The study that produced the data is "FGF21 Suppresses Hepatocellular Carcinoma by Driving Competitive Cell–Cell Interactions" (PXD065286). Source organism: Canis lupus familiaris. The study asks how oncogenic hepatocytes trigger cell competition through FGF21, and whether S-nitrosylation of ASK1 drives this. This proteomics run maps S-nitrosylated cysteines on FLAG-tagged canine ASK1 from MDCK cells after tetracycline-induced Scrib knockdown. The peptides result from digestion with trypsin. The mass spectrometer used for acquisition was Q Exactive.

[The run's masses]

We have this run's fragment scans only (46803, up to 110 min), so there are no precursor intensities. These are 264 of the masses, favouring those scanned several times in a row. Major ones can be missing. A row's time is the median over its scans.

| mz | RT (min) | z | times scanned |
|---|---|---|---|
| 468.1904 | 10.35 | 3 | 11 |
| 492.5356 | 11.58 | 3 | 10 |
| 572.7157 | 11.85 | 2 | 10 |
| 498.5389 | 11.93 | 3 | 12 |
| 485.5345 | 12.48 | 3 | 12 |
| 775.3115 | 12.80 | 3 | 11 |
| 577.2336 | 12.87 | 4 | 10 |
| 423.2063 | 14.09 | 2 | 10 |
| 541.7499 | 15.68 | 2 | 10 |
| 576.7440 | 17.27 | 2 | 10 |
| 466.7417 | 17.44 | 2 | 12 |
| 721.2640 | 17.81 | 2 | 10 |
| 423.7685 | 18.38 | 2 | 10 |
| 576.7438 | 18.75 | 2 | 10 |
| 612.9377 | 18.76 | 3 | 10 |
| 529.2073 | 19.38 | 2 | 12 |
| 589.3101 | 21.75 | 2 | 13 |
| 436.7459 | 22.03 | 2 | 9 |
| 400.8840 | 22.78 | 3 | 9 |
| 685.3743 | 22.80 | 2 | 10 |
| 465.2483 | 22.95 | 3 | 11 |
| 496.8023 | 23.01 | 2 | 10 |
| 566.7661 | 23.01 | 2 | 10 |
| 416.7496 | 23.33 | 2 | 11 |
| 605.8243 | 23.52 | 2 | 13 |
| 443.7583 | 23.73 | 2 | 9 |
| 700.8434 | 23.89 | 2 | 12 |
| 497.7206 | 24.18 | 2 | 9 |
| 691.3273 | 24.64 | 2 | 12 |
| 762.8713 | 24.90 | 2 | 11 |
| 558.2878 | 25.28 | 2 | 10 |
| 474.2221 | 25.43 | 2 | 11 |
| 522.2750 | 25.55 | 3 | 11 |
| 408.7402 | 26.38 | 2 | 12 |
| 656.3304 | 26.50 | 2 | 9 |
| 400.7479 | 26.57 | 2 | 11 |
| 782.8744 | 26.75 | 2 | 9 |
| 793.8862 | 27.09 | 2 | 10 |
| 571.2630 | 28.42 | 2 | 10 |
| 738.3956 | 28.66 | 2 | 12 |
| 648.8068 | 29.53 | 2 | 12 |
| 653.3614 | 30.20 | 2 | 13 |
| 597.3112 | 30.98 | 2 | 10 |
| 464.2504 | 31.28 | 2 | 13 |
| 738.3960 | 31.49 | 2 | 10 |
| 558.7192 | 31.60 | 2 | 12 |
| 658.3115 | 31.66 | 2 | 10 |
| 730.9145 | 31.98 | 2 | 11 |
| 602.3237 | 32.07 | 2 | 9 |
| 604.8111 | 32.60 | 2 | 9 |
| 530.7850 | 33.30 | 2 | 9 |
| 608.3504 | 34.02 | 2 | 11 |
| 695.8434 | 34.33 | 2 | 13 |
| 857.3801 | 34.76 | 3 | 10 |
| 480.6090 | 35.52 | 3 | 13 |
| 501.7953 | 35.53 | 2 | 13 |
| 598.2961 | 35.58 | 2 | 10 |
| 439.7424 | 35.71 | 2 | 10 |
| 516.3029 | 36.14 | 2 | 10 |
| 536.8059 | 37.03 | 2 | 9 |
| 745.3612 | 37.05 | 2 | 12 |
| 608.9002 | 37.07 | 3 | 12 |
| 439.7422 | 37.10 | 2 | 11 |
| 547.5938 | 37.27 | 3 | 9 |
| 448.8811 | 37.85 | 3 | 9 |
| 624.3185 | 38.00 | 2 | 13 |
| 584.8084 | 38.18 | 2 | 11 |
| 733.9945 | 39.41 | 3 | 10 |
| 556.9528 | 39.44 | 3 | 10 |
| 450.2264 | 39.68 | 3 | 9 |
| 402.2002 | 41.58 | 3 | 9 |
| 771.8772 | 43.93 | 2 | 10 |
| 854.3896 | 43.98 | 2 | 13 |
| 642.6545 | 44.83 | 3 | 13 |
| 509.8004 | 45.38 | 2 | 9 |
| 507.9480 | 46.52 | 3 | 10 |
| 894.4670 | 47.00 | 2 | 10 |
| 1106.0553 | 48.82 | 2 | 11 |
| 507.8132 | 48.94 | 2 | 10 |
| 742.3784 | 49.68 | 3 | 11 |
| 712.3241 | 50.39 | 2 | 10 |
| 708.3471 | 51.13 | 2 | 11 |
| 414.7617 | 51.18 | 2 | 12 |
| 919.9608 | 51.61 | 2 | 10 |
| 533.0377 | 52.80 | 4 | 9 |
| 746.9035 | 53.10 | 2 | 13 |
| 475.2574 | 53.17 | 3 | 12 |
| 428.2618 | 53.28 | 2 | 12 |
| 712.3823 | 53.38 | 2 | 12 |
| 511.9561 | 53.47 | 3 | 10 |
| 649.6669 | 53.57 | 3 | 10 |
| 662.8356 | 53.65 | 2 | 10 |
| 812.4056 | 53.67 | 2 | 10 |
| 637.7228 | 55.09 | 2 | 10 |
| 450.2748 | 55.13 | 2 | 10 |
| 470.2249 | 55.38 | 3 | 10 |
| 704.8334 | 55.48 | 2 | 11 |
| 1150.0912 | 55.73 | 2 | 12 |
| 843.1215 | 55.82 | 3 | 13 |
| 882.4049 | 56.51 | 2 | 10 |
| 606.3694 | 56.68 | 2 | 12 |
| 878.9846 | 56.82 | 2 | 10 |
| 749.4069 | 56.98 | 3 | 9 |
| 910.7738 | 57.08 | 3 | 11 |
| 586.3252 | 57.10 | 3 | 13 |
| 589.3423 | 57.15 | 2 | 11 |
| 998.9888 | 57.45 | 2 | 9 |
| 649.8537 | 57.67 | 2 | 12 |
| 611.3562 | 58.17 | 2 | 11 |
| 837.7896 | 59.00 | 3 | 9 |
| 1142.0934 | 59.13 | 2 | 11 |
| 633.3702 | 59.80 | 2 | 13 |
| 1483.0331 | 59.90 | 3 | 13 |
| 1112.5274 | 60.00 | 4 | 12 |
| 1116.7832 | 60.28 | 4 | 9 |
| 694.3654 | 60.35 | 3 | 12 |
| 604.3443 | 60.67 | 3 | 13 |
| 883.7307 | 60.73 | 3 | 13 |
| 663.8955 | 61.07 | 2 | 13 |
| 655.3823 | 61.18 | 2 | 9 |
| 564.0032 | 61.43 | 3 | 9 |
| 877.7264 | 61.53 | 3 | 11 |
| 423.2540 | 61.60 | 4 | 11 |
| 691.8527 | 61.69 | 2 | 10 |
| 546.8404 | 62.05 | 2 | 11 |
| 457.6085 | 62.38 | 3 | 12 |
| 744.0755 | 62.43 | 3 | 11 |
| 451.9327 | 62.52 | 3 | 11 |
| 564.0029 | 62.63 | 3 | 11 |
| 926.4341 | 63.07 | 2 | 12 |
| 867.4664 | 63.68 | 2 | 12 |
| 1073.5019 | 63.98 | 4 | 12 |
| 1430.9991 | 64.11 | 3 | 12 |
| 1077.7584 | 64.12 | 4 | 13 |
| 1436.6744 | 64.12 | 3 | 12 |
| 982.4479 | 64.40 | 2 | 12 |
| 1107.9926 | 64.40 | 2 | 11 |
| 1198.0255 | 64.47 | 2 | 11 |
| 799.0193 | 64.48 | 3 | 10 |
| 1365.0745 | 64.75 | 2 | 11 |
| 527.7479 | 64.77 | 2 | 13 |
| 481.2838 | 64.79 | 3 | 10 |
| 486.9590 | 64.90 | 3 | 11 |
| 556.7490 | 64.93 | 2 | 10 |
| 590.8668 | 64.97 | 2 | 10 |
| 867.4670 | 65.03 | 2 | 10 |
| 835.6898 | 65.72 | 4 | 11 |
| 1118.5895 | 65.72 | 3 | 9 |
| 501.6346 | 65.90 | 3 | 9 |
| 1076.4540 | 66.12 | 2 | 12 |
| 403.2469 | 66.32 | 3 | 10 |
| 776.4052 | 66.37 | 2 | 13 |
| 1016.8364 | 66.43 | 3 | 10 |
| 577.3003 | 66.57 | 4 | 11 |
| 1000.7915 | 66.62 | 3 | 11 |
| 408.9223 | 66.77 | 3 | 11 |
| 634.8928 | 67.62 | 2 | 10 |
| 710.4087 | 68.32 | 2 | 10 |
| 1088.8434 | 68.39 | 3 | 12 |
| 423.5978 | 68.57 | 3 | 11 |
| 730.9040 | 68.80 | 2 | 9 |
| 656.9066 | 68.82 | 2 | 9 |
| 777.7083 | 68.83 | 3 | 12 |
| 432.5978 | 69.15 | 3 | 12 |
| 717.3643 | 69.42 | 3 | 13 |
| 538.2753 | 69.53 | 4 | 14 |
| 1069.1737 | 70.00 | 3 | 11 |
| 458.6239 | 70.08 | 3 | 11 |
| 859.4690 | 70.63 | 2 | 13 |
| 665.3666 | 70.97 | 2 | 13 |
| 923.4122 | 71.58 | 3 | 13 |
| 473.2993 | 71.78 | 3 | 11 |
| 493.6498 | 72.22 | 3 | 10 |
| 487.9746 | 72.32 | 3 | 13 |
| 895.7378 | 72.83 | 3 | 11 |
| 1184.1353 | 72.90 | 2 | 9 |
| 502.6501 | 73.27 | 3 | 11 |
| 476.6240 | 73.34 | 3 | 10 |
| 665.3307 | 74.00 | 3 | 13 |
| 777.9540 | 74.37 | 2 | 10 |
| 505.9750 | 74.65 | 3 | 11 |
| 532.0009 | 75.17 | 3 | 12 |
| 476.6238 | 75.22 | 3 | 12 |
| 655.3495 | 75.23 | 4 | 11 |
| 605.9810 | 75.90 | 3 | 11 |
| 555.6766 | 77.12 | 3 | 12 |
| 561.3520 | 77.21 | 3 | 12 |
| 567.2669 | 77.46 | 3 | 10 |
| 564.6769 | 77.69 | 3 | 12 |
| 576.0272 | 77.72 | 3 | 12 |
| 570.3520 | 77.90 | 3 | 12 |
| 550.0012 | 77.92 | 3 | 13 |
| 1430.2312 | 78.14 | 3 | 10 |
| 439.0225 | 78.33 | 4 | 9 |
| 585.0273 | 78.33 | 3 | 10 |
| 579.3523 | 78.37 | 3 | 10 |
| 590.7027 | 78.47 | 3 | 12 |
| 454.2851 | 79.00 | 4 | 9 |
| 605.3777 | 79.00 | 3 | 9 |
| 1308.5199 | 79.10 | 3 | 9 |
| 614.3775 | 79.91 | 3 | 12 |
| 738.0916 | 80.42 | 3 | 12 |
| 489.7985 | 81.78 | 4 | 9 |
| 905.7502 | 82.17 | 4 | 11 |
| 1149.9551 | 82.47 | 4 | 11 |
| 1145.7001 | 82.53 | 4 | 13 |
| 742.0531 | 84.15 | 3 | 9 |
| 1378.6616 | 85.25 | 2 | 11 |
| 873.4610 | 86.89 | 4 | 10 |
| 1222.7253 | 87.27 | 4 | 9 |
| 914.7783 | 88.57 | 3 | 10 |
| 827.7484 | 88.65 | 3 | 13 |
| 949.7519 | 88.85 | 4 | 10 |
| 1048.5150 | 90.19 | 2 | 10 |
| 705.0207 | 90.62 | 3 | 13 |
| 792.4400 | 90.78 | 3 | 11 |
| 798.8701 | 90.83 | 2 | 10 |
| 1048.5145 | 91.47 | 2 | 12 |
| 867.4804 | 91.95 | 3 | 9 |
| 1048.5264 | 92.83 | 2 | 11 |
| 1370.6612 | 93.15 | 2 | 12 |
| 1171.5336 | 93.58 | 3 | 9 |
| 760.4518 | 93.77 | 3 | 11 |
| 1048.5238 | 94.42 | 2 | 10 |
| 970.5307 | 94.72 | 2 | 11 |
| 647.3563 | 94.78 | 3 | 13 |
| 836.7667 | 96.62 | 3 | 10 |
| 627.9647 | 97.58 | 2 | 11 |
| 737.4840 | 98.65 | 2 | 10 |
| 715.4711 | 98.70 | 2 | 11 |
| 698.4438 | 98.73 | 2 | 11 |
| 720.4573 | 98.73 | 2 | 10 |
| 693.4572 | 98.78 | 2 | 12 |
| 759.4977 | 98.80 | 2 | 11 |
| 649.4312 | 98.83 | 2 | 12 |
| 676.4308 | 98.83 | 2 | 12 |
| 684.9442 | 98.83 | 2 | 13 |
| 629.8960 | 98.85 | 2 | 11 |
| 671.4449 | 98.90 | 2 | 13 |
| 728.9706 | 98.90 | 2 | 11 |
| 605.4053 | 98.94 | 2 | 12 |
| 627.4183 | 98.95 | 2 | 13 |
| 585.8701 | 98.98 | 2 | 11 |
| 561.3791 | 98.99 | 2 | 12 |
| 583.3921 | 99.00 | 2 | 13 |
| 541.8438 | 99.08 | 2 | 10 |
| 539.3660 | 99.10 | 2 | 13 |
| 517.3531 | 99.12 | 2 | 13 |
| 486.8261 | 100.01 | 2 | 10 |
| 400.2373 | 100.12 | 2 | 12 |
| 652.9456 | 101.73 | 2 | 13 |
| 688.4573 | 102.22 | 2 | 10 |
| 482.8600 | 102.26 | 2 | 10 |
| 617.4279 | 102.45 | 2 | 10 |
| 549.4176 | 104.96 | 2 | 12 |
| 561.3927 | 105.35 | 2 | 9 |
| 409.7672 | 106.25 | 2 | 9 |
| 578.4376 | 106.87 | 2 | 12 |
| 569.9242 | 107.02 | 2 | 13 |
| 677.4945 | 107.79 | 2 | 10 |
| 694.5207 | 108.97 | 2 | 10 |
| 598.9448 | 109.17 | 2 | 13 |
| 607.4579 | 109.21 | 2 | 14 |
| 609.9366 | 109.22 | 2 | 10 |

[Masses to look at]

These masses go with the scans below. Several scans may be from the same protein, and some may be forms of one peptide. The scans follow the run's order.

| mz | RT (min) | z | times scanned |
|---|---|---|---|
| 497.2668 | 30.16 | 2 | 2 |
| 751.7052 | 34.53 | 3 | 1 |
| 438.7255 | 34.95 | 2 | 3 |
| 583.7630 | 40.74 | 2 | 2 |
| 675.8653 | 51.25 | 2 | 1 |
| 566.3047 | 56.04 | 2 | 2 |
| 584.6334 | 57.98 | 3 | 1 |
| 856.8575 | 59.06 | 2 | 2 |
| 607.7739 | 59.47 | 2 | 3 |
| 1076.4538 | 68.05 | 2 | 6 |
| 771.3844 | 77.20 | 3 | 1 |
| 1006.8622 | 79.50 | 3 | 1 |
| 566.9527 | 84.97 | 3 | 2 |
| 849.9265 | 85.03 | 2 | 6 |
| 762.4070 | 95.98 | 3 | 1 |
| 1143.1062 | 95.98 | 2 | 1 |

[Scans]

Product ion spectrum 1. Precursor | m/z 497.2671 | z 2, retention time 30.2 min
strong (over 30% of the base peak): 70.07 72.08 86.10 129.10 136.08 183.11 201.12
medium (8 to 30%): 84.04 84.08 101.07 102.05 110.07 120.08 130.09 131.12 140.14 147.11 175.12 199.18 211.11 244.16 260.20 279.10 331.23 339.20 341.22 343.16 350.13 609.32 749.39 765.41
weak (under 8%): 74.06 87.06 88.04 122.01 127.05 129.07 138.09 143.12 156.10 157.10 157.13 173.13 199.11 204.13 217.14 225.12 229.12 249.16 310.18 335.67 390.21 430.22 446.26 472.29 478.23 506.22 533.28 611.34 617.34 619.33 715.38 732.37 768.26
Explained peaks: 147.11 [y1+ +K]; 260.20 [y2+ +L]; 331.23 [y3+ +A]; 446.26 [y4+ +D]; 609.32 [y5+ +Y]; 765.41 [y7+ +GV]; 229.12 [b2+ +EV]; 129.10 [y1-H2O+]; 130.09 [y1-NH3+]; 211.11 [b2-H2O+]; 102.05 [a1+]; 201.12 [a2+]; 157.10 [int. VG]; 279.10 [int. YD]; 350.13 [int. YDA]; 72.08 [immonium V]; 84.04 [immonium E-H2O]; 84.08 [immonium K-NH3]; 86.10 [immonium L/I]; 88.04 [immonium D]; 136.08 [immonium Y]
Best hit: EVGVYDALK
Posterior probability: 99%
Alternatives: none found
From: Malate dehydrogenase 1 (MDH1, A0A8I3P822)

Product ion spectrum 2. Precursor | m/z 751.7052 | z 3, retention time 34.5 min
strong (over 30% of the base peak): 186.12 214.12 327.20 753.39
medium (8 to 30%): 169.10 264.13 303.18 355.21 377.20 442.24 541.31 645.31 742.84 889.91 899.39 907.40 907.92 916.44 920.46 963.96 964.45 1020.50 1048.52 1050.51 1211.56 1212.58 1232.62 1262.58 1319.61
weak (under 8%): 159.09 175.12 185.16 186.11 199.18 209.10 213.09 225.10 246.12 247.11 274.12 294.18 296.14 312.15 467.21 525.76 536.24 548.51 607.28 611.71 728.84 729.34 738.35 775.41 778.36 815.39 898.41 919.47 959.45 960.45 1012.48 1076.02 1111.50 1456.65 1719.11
Explained peaks: 355.21 [y3+ +HAK]; 442.24 [y4+ +S]; 541.31 [y5+ +V]; 753.39 [y7+ +PD]; 377.20 [y7++]; 916.44 [y8+ +Y]; 1319.61 [y12+]; 1456.65 [y13+ +H]; 728.84 [y13++]; 907.40 [y16++ +WGN]; 963.96 [y17++ +I]; 1020.50 [y18++ +I]; 214.12 [b2+ +NV]; 327.20 [b3+ +I]; 898.41 [y16-H2O++]; 186.12 [a2+]; 209.10 [int. HA]; 213.09 [int. PD]; 225.10 [int. HS]; 296.14 [int. SHA]; 312.15 [int. PDV]; 607.28 [int. PDVSHA]; 159.09 [immonium W]; 729.34 [y13++ isotope]; 964.45 [y17++ isotope]
Best hit: NVIIWGNHSSTQYPDVSHAK
Posterior probability: 99%
Alternatives: none found
From: Malate dehydrogenase 1 (MDH1, A0A8I3P822)

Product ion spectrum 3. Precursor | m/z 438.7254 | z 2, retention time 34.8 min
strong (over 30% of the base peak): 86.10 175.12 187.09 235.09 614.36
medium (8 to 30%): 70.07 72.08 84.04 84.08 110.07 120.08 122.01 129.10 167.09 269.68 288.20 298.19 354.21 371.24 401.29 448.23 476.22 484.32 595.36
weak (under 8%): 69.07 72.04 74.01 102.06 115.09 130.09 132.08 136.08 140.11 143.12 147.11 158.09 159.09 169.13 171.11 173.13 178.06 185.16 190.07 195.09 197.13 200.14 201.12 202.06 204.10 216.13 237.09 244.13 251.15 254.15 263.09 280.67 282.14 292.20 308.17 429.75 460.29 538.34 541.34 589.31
Explained peaks: 175.12 [y1+ +R]; 371.24 [y3+ +PV]; 614.36 [y6+ +VGS]; 263.09 [b2+ +LC[+45.9877]]; 158.09 [y1-NH3+]; 354.21 [y3-NH3+]; 235.09 [a2+]; 169.13 [int. PV-CO]; 197.13 [int. PV]; 244.13 [int. VGS]; 70.07 [immonium P]; 72.08 [immonium V]; 86.10 [immonium L/I]
Best hit: LC[+45.9877]VGSPVR
Posterior probability: 70%
Alternatives: none of these (confidence 30%)
From: E3 ubiquitin-protein ligase HUWE1 (HUWE1, A0A8C0MQP2), if the peptide is right

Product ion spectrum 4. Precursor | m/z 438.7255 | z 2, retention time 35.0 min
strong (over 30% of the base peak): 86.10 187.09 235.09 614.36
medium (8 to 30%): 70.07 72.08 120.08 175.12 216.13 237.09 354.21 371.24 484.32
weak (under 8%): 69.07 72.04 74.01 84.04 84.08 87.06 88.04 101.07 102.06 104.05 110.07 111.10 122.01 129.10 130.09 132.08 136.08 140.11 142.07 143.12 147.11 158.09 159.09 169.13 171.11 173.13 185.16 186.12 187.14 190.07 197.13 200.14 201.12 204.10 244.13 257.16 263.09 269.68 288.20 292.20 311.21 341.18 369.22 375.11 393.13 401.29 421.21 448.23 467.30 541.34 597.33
Explained peaks: 175.12 [y1+ +R]; 371.24 [y3+ +PV]; 614.36 [y6+ +VGS]; 263.09 [b2+ +LC[+45.9877]]; 158.09 [y1-NH3+]; 257.16 [y2-NH3+]; 354.21 [y3-NH3+]; 597.33 [y6-NH3+]; 235.09 [a2+]; 169.13 [int. PV-CO]; 197.13 [int. PV]; 244.13 [int. VGS]; 341.18 [int. VGSP]; 393.13 [int. C[+45.9877]VGS]; 70.07 [immonium P]; 72.08 [immonium V]; 86.10 [immonium L/I]
Best hit: LC[+45.9877]VGSPVR
Posterior probability: 75%
Alternatives: none of these (confidence 25%)
From: E3 ubiquitin-protein ligase HUWE1 (HUWE1, A0A8C0MQP2), if the peptide is right

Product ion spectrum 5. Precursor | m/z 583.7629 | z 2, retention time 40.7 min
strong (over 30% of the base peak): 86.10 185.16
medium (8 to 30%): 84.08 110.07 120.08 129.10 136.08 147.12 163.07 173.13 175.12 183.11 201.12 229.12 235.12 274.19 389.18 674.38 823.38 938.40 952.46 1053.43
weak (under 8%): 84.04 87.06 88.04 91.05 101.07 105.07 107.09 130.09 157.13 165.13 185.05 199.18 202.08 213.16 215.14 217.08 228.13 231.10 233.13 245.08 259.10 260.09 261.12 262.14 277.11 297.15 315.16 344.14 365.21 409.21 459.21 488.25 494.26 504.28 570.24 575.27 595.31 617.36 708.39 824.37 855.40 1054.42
Explained peaks: 175.12 [y1+ +R]; 274.19 [y2+ +V]; 504.28 [y4+ +TE]; 617.36 [y5+ +L]; 674.38 [y6+ +G]; 823.38 [y7+ +C[+45.9877]]; 938.40 [y8+ +D]; 1053.43 [y9+ +D]; 229.12 [b2+ +LD]; 344.14 [b3+ +D]; 201.12 [a2+]; 84.04 [immonium E-H2O]; 86.10 [immonium L/I]; 88.04 [immonium D]
Best hit: LDDC[+45.9877]GLTEVR
Posterior probability: 90%
Alternatives: none found
From: Ribonuclease inhibitor (RNH1, A0A8I3Q8W6)

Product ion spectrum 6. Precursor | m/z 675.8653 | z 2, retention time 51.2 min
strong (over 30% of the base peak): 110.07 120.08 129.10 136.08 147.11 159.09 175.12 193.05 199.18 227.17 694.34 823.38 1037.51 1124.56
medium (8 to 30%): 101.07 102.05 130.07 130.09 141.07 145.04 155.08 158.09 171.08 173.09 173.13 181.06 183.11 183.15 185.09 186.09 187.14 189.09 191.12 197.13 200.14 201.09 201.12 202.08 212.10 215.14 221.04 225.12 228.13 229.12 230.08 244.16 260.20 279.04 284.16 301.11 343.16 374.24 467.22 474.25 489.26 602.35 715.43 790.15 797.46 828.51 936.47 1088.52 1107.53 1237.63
Explained peaks: 175.12 [y1+ +R]; 467.22 [y3+ +YE]; 694.34 [y5+ +NL]; 823.38 [y6+ +E]; 936.47 [y7+ +L]; 1037.51 [y8+ +T]; 1124.56 [y9+ +S]; 1237.63 [y10+ +L]; 227.17 [b2+ +LL]; 158.09 [y1-NH3+]; 1107.53 [y9-NH3+]; 199.18 [a2+]; 102.05 [immonium E]; 136.08 [immonium Y]
Best hit: LLSTLENLYER
Posterior probability: 99%
Alternatives: none found
From: RecQ-like DNA helicase BLM (BLM, A0A8C0RAG2)

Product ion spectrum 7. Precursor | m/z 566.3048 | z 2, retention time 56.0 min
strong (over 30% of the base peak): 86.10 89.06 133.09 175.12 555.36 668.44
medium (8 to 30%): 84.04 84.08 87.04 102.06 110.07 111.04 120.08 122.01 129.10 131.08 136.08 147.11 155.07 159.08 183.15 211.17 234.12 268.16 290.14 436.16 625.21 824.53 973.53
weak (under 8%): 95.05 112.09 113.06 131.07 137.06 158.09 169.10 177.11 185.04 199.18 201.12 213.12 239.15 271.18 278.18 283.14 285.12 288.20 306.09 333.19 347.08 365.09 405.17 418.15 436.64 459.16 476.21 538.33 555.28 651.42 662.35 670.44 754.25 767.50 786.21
Explained peaks: 175.12 [y1+ +R]; 288.20 [y2+ +L]; 555.36 [y5+ +PAV]; 278.18 [y5++]; 668.44 [y6+ +L]; 824.53 [y8+ +GV]; 973.53 [y9+ +C[+45.9877]]; 159.08 [b2+ +TG]; 365.09 [b4+ +C[+45.9877]G]; 158.09 [y1-NH3+]; 271.18 [y2-NH3+]; 538.33 [y5-NH3+]; 651.42 [y6-NH3+]; 347.08 [b4-H2O+]; 131.08 [a2+]; 268.16 [int. PAV]; 306.09 [int. C[+45.9877]GV]; 86.10 [immonium L/I]; 112.09 [immonium R-NH3]
Best hit: TGC[+45.9877]GVLPAVLR
Posterior probability: 90%
Alternatives: none found
From: Ribonuclease inhibitor (RNH1, A0A8I3Q8W6)

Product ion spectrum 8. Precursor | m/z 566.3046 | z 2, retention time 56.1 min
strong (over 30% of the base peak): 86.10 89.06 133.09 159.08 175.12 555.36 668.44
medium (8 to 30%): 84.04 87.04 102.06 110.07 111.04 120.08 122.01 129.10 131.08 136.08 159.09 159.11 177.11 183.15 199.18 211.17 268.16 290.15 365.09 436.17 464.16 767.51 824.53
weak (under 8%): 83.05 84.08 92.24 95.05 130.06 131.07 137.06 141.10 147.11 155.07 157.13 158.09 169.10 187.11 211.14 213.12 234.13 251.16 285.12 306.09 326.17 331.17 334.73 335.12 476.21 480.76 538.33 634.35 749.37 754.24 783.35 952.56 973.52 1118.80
The same precursor as scan 7 and at about the same time. Recurring here: that scan's b2+, b4+, y1+, y5+, y6+, y8+ and y9+.
Explained peaks: 175.12 [y1+ +R]; 555.36 [y5+]; 668.44 [y6+ +L]; 334.73 [y6++]; 767.51 [y7+ +V]; 824.53 [y8+ +G]; 973.52 [y9+ +C[+45.9877]]; 159.08 [b2+ +TG]; 365.09 [b4+ +C[+45.9877]G]; 464.16 [b5+ +V]; 158.09 [y1-NH3+]; 538.33 [y5-NH3+]; 131.08 [a2+]; 436.17 [a5+]; 268.16 [int. PAV]; 306.09 [int. C[+45.9877]GV]; 86.10 [immonium L/I]
Best hit: TGC[+45.9877]GVLPAVLR
Posterior probability: 90%
Alternatives: none found
From: Ribonuclease inhibitor (RNH1, A0A8I3Q8W6)

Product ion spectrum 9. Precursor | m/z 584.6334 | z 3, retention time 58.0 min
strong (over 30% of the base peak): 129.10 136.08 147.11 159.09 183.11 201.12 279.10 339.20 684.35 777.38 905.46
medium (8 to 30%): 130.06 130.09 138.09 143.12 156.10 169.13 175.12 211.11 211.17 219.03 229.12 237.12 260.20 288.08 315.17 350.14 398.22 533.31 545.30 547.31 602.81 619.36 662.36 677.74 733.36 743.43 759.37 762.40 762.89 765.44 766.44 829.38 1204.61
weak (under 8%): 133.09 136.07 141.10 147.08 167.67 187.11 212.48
Against scan 1, this peptide measures about 758.36 Da heavier. Recurring here: that scan's b2+, y1+ and y2+. Moved by the same mass: scan 1's y4+ to 1204.61 (y10+ here).
Explained peaks: 147.11 [y1+ +K]; 260.20 [y2+ +L]; 533.31 [y4+ +SW]; 662.36 [y5+ +E]; 777.38 [y6+ +D]; 905.46 [y7+ +K]; 545.30 [y9++ +AL]; 1204.61 [y10+ +D]; 602.81 [y10++]; 684.35 [y11++ +Y]; 762.40 [y13++ +GV]; 229.12 [b2+ +EV]; 129.10 [y1-H2O+]; 130.09 [y1-NH3+]; 759.37 [y6-H2O+]; 211.11 [b2-H2O+]; 201.12 [a2+]; 279.10 [int. YD]; 350.14 [int. YDA]; 136.08 [immonium Y]; 159.09 [immonium W]; 762.89 [y13++ isotope]
Best hit: EVGVYDALKDESWLK
Posterior probability: 99%
Alternatives: none found
From: Malate dehydrogenase 1 (MDH1, A0A8I3P822)

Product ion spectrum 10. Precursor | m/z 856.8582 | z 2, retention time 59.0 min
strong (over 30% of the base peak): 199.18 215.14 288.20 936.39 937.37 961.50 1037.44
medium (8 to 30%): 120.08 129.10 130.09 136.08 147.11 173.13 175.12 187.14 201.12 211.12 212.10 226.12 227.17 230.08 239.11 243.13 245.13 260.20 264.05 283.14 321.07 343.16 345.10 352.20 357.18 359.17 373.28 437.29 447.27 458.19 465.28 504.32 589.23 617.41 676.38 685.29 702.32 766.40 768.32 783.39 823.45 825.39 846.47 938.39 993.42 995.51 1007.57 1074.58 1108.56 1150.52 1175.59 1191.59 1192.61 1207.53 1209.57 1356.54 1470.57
Explained peaks: 175.12 [y1+ +R]; 288.20 [y2+ +L]; 936.39 [y8+]; 1037.44 [y9+ +T]; 1150.52 [y10+ +L]; 1207.53 [y11+ +G]; 1356.54 [y12+ +C[+45.9877]]; 1470.57 [y13+ +N]; 243.13 [b2+ +LE]; 357.18 [b3+ +N]; 215.14 [a2+]; 321.07 [int. NC[+45.9877]G]
Best hit: LENC[+45.9877]GLTPASC[+45.9877]EDLR
Posterior probability: 90%
Alternatives: none found
From: Ribonuclease inhibitor (RNH1, A0A8I3Q8W6)

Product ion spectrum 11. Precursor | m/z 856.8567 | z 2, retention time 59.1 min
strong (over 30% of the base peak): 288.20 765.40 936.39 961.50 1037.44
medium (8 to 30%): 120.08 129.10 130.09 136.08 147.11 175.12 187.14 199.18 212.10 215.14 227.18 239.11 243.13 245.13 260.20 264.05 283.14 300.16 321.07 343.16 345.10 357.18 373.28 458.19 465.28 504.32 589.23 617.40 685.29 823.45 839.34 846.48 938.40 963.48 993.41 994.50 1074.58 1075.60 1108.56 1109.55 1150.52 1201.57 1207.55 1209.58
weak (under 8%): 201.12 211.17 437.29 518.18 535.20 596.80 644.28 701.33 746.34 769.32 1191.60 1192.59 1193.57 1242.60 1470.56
Same precursor as scan 10 and at about the same time. The peaks in common include that scan's b2+, b3+, y1+, y2+, y8+, y9+, y10+ and y11+.
Explained peaks: 175.12 [y1+ +R]; 288.20 [y2+ +L]; 839.34 [y7+]; 936.39 [y8+ +P]; 1037.44 [y9+ +T]; 1150.52 [y10+ +L]; 1207.55 [y11+ +G]; 243.13 [b2+ +LE]; 357.18 [b3+ +N]; 215.14 [a2+]; 321.07 [int. NC[+45.9877]G]
Best hit: LENC[+45.9877]GLTPASC[+45.9877]EDLR
Posterior probability: 90%
Alternatives: none found
From: Ribonuclease inhibitor (RNH1, A0A8I3Q8W6)

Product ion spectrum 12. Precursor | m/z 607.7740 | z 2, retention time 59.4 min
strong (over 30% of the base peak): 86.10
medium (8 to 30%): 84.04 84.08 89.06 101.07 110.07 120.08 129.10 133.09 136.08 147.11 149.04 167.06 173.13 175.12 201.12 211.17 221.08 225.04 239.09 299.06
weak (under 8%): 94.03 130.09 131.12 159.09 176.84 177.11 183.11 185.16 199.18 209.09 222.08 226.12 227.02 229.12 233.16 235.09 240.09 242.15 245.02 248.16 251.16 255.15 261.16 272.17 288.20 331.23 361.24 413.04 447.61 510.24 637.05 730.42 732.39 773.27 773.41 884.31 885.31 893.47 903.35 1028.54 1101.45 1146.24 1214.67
Explained peaks: 147.11 [y1+ +K]; 248.16 [y2+ +T]; 361.24 [y3+ +L]; 510.24 [y4+ +C[+45.9877]]; 773.27 [y6+ +NC[+45.9877]]; 1101.45 [y9+ +SLQ]; 201.12 [b2+ +LS]; 129.10 [y1-H2O+]; 130.09 [y1-NH3+]; 884.31 [y7-NH3+]; 183.11 [b2-H2O+]; 173.13 [a2+]; 413.04 [int. NC[+45.9877]C[+45.9877]]; 84.04 [immonium Q-NH3]; 84.08 [immonium K-NH3]; 86.10 [immonium L/I]; 101.07 [immonium Q]; 885.31 [y7-NH3+ isotope]
Best hit: LSLQNC[+45.9877]C[+45.9877]LTK
Posterior probability: 90%
Alternatives: none found
From: Ribonuclease inhibitor (RNH1, A0A8I3Q8W6)

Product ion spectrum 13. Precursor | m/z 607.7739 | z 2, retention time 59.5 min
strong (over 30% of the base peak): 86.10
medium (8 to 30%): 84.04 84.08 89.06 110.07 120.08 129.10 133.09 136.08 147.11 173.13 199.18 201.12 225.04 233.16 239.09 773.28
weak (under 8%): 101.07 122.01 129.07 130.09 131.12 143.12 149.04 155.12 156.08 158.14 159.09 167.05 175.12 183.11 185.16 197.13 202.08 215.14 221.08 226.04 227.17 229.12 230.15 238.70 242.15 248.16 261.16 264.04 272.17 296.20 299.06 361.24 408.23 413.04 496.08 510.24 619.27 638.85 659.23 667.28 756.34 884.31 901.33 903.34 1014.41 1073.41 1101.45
Same precursor as scan 12 and at about the same time. The peaks in common include scan 12's b2+, y1+, y2+, y3+, y4+, y6+ and y9+.
Explained peaks: 147.11 [y1+ +K]; 248.16 [y2+ +T]; 361.24 [y3+ +L]; 510.24 [y4+ +C[+45.9877]]; 659.23 [y5+ +C[+45.9877]]; 773.28 [y6+ +N]; 901.33 [y7+ +Q]; 1014.41 [y8+ +L]; 1101.45 [y9+ +S]; 201.12 [b2+ +LS]; 129.10 [y1-H2O+]; 130.09 [y1-NH3+]; 230.15 [y2-H2O+]; 884.31 [y7-NH3+]; 183.11 [b2-H2O+]; 296.20 [b3-H2O+]; 173.13 [a2+]; 197.13 [int. LT-H2O]; 215.14 [int. LT]; 242.15 [int. LQ]; 264.04 [int. NC[+45.9877]]; 413.04 [int. NC[+45.9877]C[+45.9877]]; 84.04 [immonium Q-NH3]; 84.08 [immonium K-NH3]; 86.10 [immonium L/I]; 101.07 [immonium Q]
Best hit: LSLQNC[+45.9877]C[+45.9877]LTK
Posterior probability: 90%
Alternatives: none found
From: Ribonuclease inhibitor (RNH1, A0A8I3Q8W6)

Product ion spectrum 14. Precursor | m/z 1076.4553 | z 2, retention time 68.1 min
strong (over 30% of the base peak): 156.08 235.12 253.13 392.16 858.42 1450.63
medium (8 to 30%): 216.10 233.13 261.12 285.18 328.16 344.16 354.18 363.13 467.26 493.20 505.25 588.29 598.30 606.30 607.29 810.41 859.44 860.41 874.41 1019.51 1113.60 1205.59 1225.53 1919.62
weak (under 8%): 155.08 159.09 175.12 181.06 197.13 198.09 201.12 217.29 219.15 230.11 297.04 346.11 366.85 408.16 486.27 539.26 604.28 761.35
Explained peaks: no ion series assigned
Best hit: unassigned

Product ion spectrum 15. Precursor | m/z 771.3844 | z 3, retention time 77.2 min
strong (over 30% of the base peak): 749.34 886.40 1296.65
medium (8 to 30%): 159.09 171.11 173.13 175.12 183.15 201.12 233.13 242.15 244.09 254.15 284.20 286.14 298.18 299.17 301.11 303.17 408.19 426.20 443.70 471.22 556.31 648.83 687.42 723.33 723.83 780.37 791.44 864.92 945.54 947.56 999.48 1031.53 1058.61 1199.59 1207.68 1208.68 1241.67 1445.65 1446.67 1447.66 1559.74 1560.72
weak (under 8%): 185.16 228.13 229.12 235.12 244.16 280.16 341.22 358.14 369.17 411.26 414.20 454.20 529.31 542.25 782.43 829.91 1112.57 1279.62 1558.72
Explained peaks: 175.12 [y1+ +R]; 749.34 [y6+]; 886.40 [y7+ +H]; 443.70 [y7++]; 999.48 [y8+ +L]; 1112.57 [y9+ +L]; 1199.59 [y10+ +S]; 1296.65 [y11+ +P]; 648.83 [y11++]; 1445.65 [y12+ +C[+45.9877]]; 723.33 [y12++]; 1558.72 [y13+ +L]; 864.92 [y15++ +AV]; 171.11 [b2+ +LG]; 286.14 [b3+ +D]; 414.20 [b4+ +Q]; 471.22 [b5+ +G]; 1279.62 [y11-NH3+]; 454.20 [b5-NH3+]; 173.13 [int. SL-CO]; 201.12 [int. SL]; 235.12 [int. HP]; 242.15 [int. QI]; 244.09 [int. DQ]; 280.16 [int. PSL-H2O]; 284.20 [int. IAV]; 298.18 [int. PSL]; 299.17 [int. QGI]; 301.11 [int. GDQ]; 341.22 [int. GIAV]; 358.14 [int. GDQG]; 411.26 [int. PSLL]; 723.83 [y12++ isotope]
Best hit: LGDQGIAVLC[+45.9877]PSLLHPSC[+45.9877]QIR
Posterior probability: 90%
Alternatives: none found
From: Ribonuclease inhibitor (RNH1, A0A8I3Q8W6)

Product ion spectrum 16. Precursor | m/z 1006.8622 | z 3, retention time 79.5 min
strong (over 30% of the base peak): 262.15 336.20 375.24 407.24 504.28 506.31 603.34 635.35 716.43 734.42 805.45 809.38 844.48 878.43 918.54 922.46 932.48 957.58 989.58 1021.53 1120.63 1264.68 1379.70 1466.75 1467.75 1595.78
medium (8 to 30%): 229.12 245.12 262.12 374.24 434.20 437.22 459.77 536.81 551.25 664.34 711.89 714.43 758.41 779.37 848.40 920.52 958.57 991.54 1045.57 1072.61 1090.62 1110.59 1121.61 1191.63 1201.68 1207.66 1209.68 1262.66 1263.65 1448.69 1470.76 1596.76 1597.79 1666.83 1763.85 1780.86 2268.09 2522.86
Explained peaks: no ion series assigned
Best hit: no reliable match

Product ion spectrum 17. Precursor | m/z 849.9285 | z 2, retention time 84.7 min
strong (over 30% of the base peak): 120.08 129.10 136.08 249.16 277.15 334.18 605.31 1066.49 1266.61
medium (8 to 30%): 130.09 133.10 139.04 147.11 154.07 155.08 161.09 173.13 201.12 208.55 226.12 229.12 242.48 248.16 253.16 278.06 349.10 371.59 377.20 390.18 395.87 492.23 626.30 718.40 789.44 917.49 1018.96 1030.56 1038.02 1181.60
Explained peaks: 147.11 [y1+ +K]; 248.16 [y2+ +T]; 377.20 [y3+ +E]; 492.23 [y4+ +D]; 605.31 [y5+ +L]; 718.40 [y6+ +I]; 789.44 [y7+ +A]; 917.49 [y8+ +Q]; 1066.49 [y9+ +C[+45.9877]]; 1266.61 [y11+ +SL]; 277.15 [b2+ +LY]; 334.18 [b3+ +G]; 129.10 [y1-H2O+]; 130.09 [y1-NH3+]; 249.16 [a2+]; 173.13 [int. SL-CO]; 201.12 [int. SL]; 229.12 [int. LD]; 278.06 [int. C[+45.9877]Q]; 349.10 [int. C[+45.9877]QA]; 136.08 [immonium Y]
Best hit: LYGVSLC[+45.9877]QAILDETK
Posterior probability: 90%
Alternatives: none found
From: Annexin (A0A8C0Q5K3)

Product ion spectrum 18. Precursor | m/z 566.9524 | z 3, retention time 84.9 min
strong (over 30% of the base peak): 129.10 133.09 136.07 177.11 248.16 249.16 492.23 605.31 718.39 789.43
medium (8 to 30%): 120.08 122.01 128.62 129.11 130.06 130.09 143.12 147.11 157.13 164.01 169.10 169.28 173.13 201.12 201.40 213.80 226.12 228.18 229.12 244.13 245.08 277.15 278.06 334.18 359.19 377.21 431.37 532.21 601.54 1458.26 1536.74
Same neutral mass as scan 17, in a different charge state and at about the same time. The peaks in common include that scan's b3+, y1+, y2+, y3+, y4+, y5+, y6+ and y7+.
Explained peaks: 147.11 [y1+ +K]; 248.16 [y2+ +T]; 377.21 [y3+ +E]; 492.23 [y4+ +D]; 605.31 [y5+ +L]; 718.39 [y6+ +I]; 789.43 [y7+ +A]; 277.15 [b2+ +LY]; 334.18 [b3+ +G]; 129.10 [y1-H2O+]; 130.09 [y1-NH3+]; 359.19 [y3-H2O+]; 249.16 [a2+]; 173.13 [int. SL-CO]; 201.12 [int. SL]; 226.12 [int. GVS-H2O]; 229.12 [int. LD]; 244.13 [int. GVS]; 245.08 [int. DE]; 278.06 [int. C[+45.9877]Q]; 136.07 [immonium Y]
Best hit: LYGVSLC[+45.9877]QAILDETK
Posterior probability: 90%
Alternatives: none found
From: Annexin (A0A8C0Q5K3)

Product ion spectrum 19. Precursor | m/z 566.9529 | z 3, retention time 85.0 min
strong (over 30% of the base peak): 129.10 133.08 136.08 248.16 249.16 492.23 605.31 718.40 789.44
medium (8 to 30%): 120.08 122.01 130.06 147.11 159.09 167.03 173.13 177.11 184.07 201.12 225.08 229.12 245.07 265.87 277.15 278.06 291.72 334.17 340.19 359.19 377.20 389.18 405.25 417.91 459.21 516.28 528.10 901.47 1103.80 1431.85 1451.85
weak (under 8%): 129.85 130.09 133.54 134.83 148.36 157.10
The same precursor as scan 18 and at about the same time. The peaks in common include that scan's b3+, y1+, y2+, y3+, y4+, y5+, y6+ and y7+.
Explained peaks: 147.11 [y1+ +K]; 248.16 [y2+ +T]; 377.20 [y3+ +E]; 492.23 [y4+ +D]; 605.31 [y5+ +L]; 718.40 [y6+ +I]; 789.44 [y7+ +A]; 277.15 [b2+ +LY]; 334.17 [b3+ +G]; 129.10 [y1-H2O+]; 130.09 [y1-NH3+]; 359.19 [y3-H2O+]; 249.16 [a2+]; 157.10 [int. GV]; 173.13 [int. SL-CO]; 201.12 [int. SL]; 229.12 [int. LD]; 245.07 [int. DE]; 278.06 [int. C[+45.9877]Q]; 459.21 [int. LDET]; 136.08 [immonium Y]
Best hit: LYGVSLC[+45.9877]QAILDETK
Posterior probability: 90%
Alternatives: none found
From: Annexin (A0A8C0Q5K3)

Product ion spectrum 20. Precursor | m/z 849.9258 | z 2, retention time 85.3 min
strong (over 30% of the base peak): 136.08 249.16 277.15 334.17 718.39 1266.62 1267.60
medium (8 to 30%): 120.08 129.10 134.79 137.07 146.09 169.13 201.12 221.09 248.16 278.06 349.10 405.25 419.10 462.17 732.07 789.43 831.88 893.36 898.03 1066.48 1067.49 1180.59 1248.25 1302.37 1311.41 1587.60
The same neutral mass as scan 19, in a different charge state and at about the same time. Recurring here: that scan's b2+, b3+, y2+, y6+ and y7+.
Explained peaks: 248.16 [y2+ +TK]; 718.39 [y6+]; 789.43 [y7+ +A]; 1066.48 [y9+ +C[+45.9877]Q]; 1266.62 [y11+ +SL]; 277.15 [b2+ +LY]; 334.17 [b3+ +G]; 129.10 [y1-H2O+]; 249.16 [a2+]; 201.12 [int. SL]; 221.09 [int. YG]; 278.06 [int. C[+45.9877]Q]; 349.10 [int. C[+45.9877]QA]; 136.08 [immonium Y]; 1067.49 [y9+ isotope]
Best hit: LYGVSLC[+45.9877]QAILDETK
Posterior probability: 90%
Alternatives: none found
From: Annexin (A0A8C0Q5K3)

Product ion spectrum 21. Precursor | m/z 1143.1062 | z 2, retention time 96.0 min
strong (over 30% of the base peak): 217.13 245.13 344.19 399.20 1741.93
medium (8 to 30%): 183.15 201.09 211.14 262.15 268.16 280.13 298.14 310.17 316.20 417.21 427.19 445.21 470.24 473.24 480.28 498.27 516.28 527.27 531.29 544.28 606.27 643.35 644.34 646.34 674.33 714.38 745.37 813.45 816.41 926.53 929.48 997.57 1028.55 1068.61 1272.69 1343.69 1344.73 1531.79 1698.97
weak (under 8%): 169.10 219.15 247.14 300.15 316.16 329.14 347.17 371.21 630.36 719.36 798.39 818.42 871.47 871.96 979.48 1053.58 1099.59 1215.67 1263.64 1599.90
Explained peaks: 310.17 [y2+ +YK]; 480.28 [y4+ +GL]; 643.35 [y5+ +Y]; 714.38 [y6+ +A]; 813.45 [y7+ +V]; 926.53 [y8+ +I]; 997.57 [y9+ +A]; 1068.61 [y10+ +A]; 1215.67 [y11+ +F]; 1272.69 [y12+ +G]; 1531.79 [y15+ +GMA]; 1741.93 [y17+ +PI]; 871.47 [y17++]; 201.09 [b2+ +EA]; 298.14 [b3+ +P]; 445.21 [b4+ +F]; 544.28 [b5+ +V]; 280.13 [b3-H2O+]; 427.19 [b4-H2O+]; 417.21 [a4+]; 516.28 [a5+]; 268.16 [int. PIG]; 316.16 [int. APF]; 344.19 [int. PFV]; 347.17 [int. AGFA]; 470.24 [int. PIGMA]
Best hit: EAPFVPIGMAGFAAIVAYGLYK
Posterior probability: 99%
Alternatives: none found
From: HIG1 domain-containing protein (A0A8C0TDH5)

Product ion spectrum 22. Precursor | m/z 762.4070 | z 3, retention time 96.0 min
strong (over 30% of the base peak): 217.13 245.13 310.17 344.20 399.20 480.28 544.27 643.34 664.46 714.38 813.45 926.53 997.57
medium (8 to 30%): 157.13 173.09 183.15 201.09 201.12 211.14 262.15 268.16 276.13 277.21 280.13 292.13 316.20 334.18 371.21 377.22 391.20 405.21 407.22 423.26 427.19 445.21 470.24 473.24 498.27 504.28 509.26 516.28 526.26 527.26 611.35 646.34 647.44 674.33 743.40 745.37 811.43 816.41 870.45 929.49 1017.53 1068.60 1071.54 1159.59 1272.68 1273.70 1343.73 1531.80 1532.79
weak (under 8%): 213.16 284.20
The same neutral mass as scan 21, in a different charge state and at about the same time. Recurring here: that scan's y4+, y5+, y6+, y7+, y8+, y9+, y10+ and y15+.
Explained peaks: 310.17 [y2+ +YK]; 423.26 [y3+ +L]; 480.28 [y4+ +G]; 643.34 [y5+ +Y]; 714.38 [y6+ +A]; 813.45 [y7+ +V]; 926.53 [y8+ +I]; 997.57 [y9+ +A]; 1068.60 [y10+ +A]; 1343.73 [y13+ +AGF]; 1531.80 [y15+ +GM]; 201.09 [b2+ +EA]; 445.21 [b4+ +PF]; 544.27 [b5+ +V]; 811.43 [b8+ +PIG]; 280.13 [b3-H2O+]; 427.19 [b4-H2O+]; 526.26 [b5-H2O+]; 173.09 [a2+]; 516.28 [a5+]; 183.15 [int. PI-CO]; 211.14 [int. PI]; 213.16 [int. IV]; 217.13 [int. PF-CO]; 245.13 [int. PF]; 268.16 [int. PIG]; 276.13 [int. AGF]; 284.20 [int. AIV]; 292.13 [int. AYG]; 334.18 [int. VAY]; 344.20 [int. PFV]; 391.20 [int. VAYG]; 399.20 [int. PIGM]; 405.21 [int. AYGL]; 470.24 [int. PIGMA]; 527.26 [int. PIGMAG]; 611.35 [int. PFVPIG]
Best hit: EAPFVPIGMAGFAAIVAYGLYK
Posterior probability: 99%
Alternatives: none found
From: HIG1 domain-containing protein (A0A8C0TDH5)

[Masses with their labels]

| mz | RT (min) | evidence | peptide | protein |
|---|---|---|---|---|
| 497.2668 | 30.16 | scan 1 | EVGVYDALK | MDH1 |
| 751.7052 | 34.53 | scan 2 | NVIIWGNHSSTQYPDVSHAK | MDH1 |
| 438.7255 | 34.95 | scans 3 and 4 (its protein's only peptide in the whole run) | LC[+45.9877]VGSPVR (uncertain) | HUWE1, if the peptide is right (rests on one peptide) |
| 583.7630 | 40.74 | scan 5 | LDDC[+45.9877]GLTEVR | RNH1 |
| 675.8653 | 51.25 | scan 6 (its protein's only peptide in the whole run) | LLSTLENLYER | BLM (rests on one peptide) |
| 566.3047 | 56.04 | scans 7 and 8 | TGC[+45.9877]GVLPAVLR | RNH1 |
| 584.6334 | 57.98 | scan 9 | EVGVYDALKDESWLK | MDH1 |
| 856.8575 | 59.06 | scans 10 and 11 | LENC[+45.9877]GLTPASC[+45.9877]EDLR | RNH1 |
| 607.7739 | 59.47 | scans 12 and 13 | LSLQNC[+45.9877]C[+45.9877]LTK | RNH1 |
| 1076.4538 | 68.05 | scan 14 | no label | - |
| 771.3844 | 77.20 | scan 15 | LGDQGIAVLC[+45.9877]PSLLHPSC[+45.9877]QIR | RNH1 |
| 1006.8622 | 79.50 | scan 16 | no label | - |
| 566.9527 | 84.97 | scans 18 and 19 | LYGVSLC[+45.9877]QAILDETK | Annexin (A0A8C0Q5K3) |
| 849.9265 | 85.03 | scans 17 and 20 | LYGVSLC[+45.9877]QAILDETK | Annexin (A0A8C0Q5K3) |
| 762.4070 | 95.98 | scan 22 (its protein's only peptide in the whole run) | EAPFVPIGMAGFAAIVAYGLYK | HIG1 domain-containing protein (A0A8C0TDH5) (rests on one peptide) |
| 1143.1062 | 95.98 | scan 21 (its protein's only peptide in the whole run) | EAPFVPIGMAGFAAIVAYGLYK | HIG1 domain-containing protein (A0A8C0TDH5) (rests on one peptide) |

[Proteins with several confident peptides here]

- Scans 1, 2 and 9: 3 peptides of Malate dehydrogenase 1 (MDH1, A0A8I3P822). These scans cover residues 180-199 and 206-220 of its 354 residues.
- Scans 5, 7, 8, 10, 11, 12, 13 and 15: 5 peptides of Ribonuclease inhibitor (RNH1, A0A8I3Q8W6). These scans cover residues 32-41, 87-107, 203-217 and 236-256 of its 458 residues.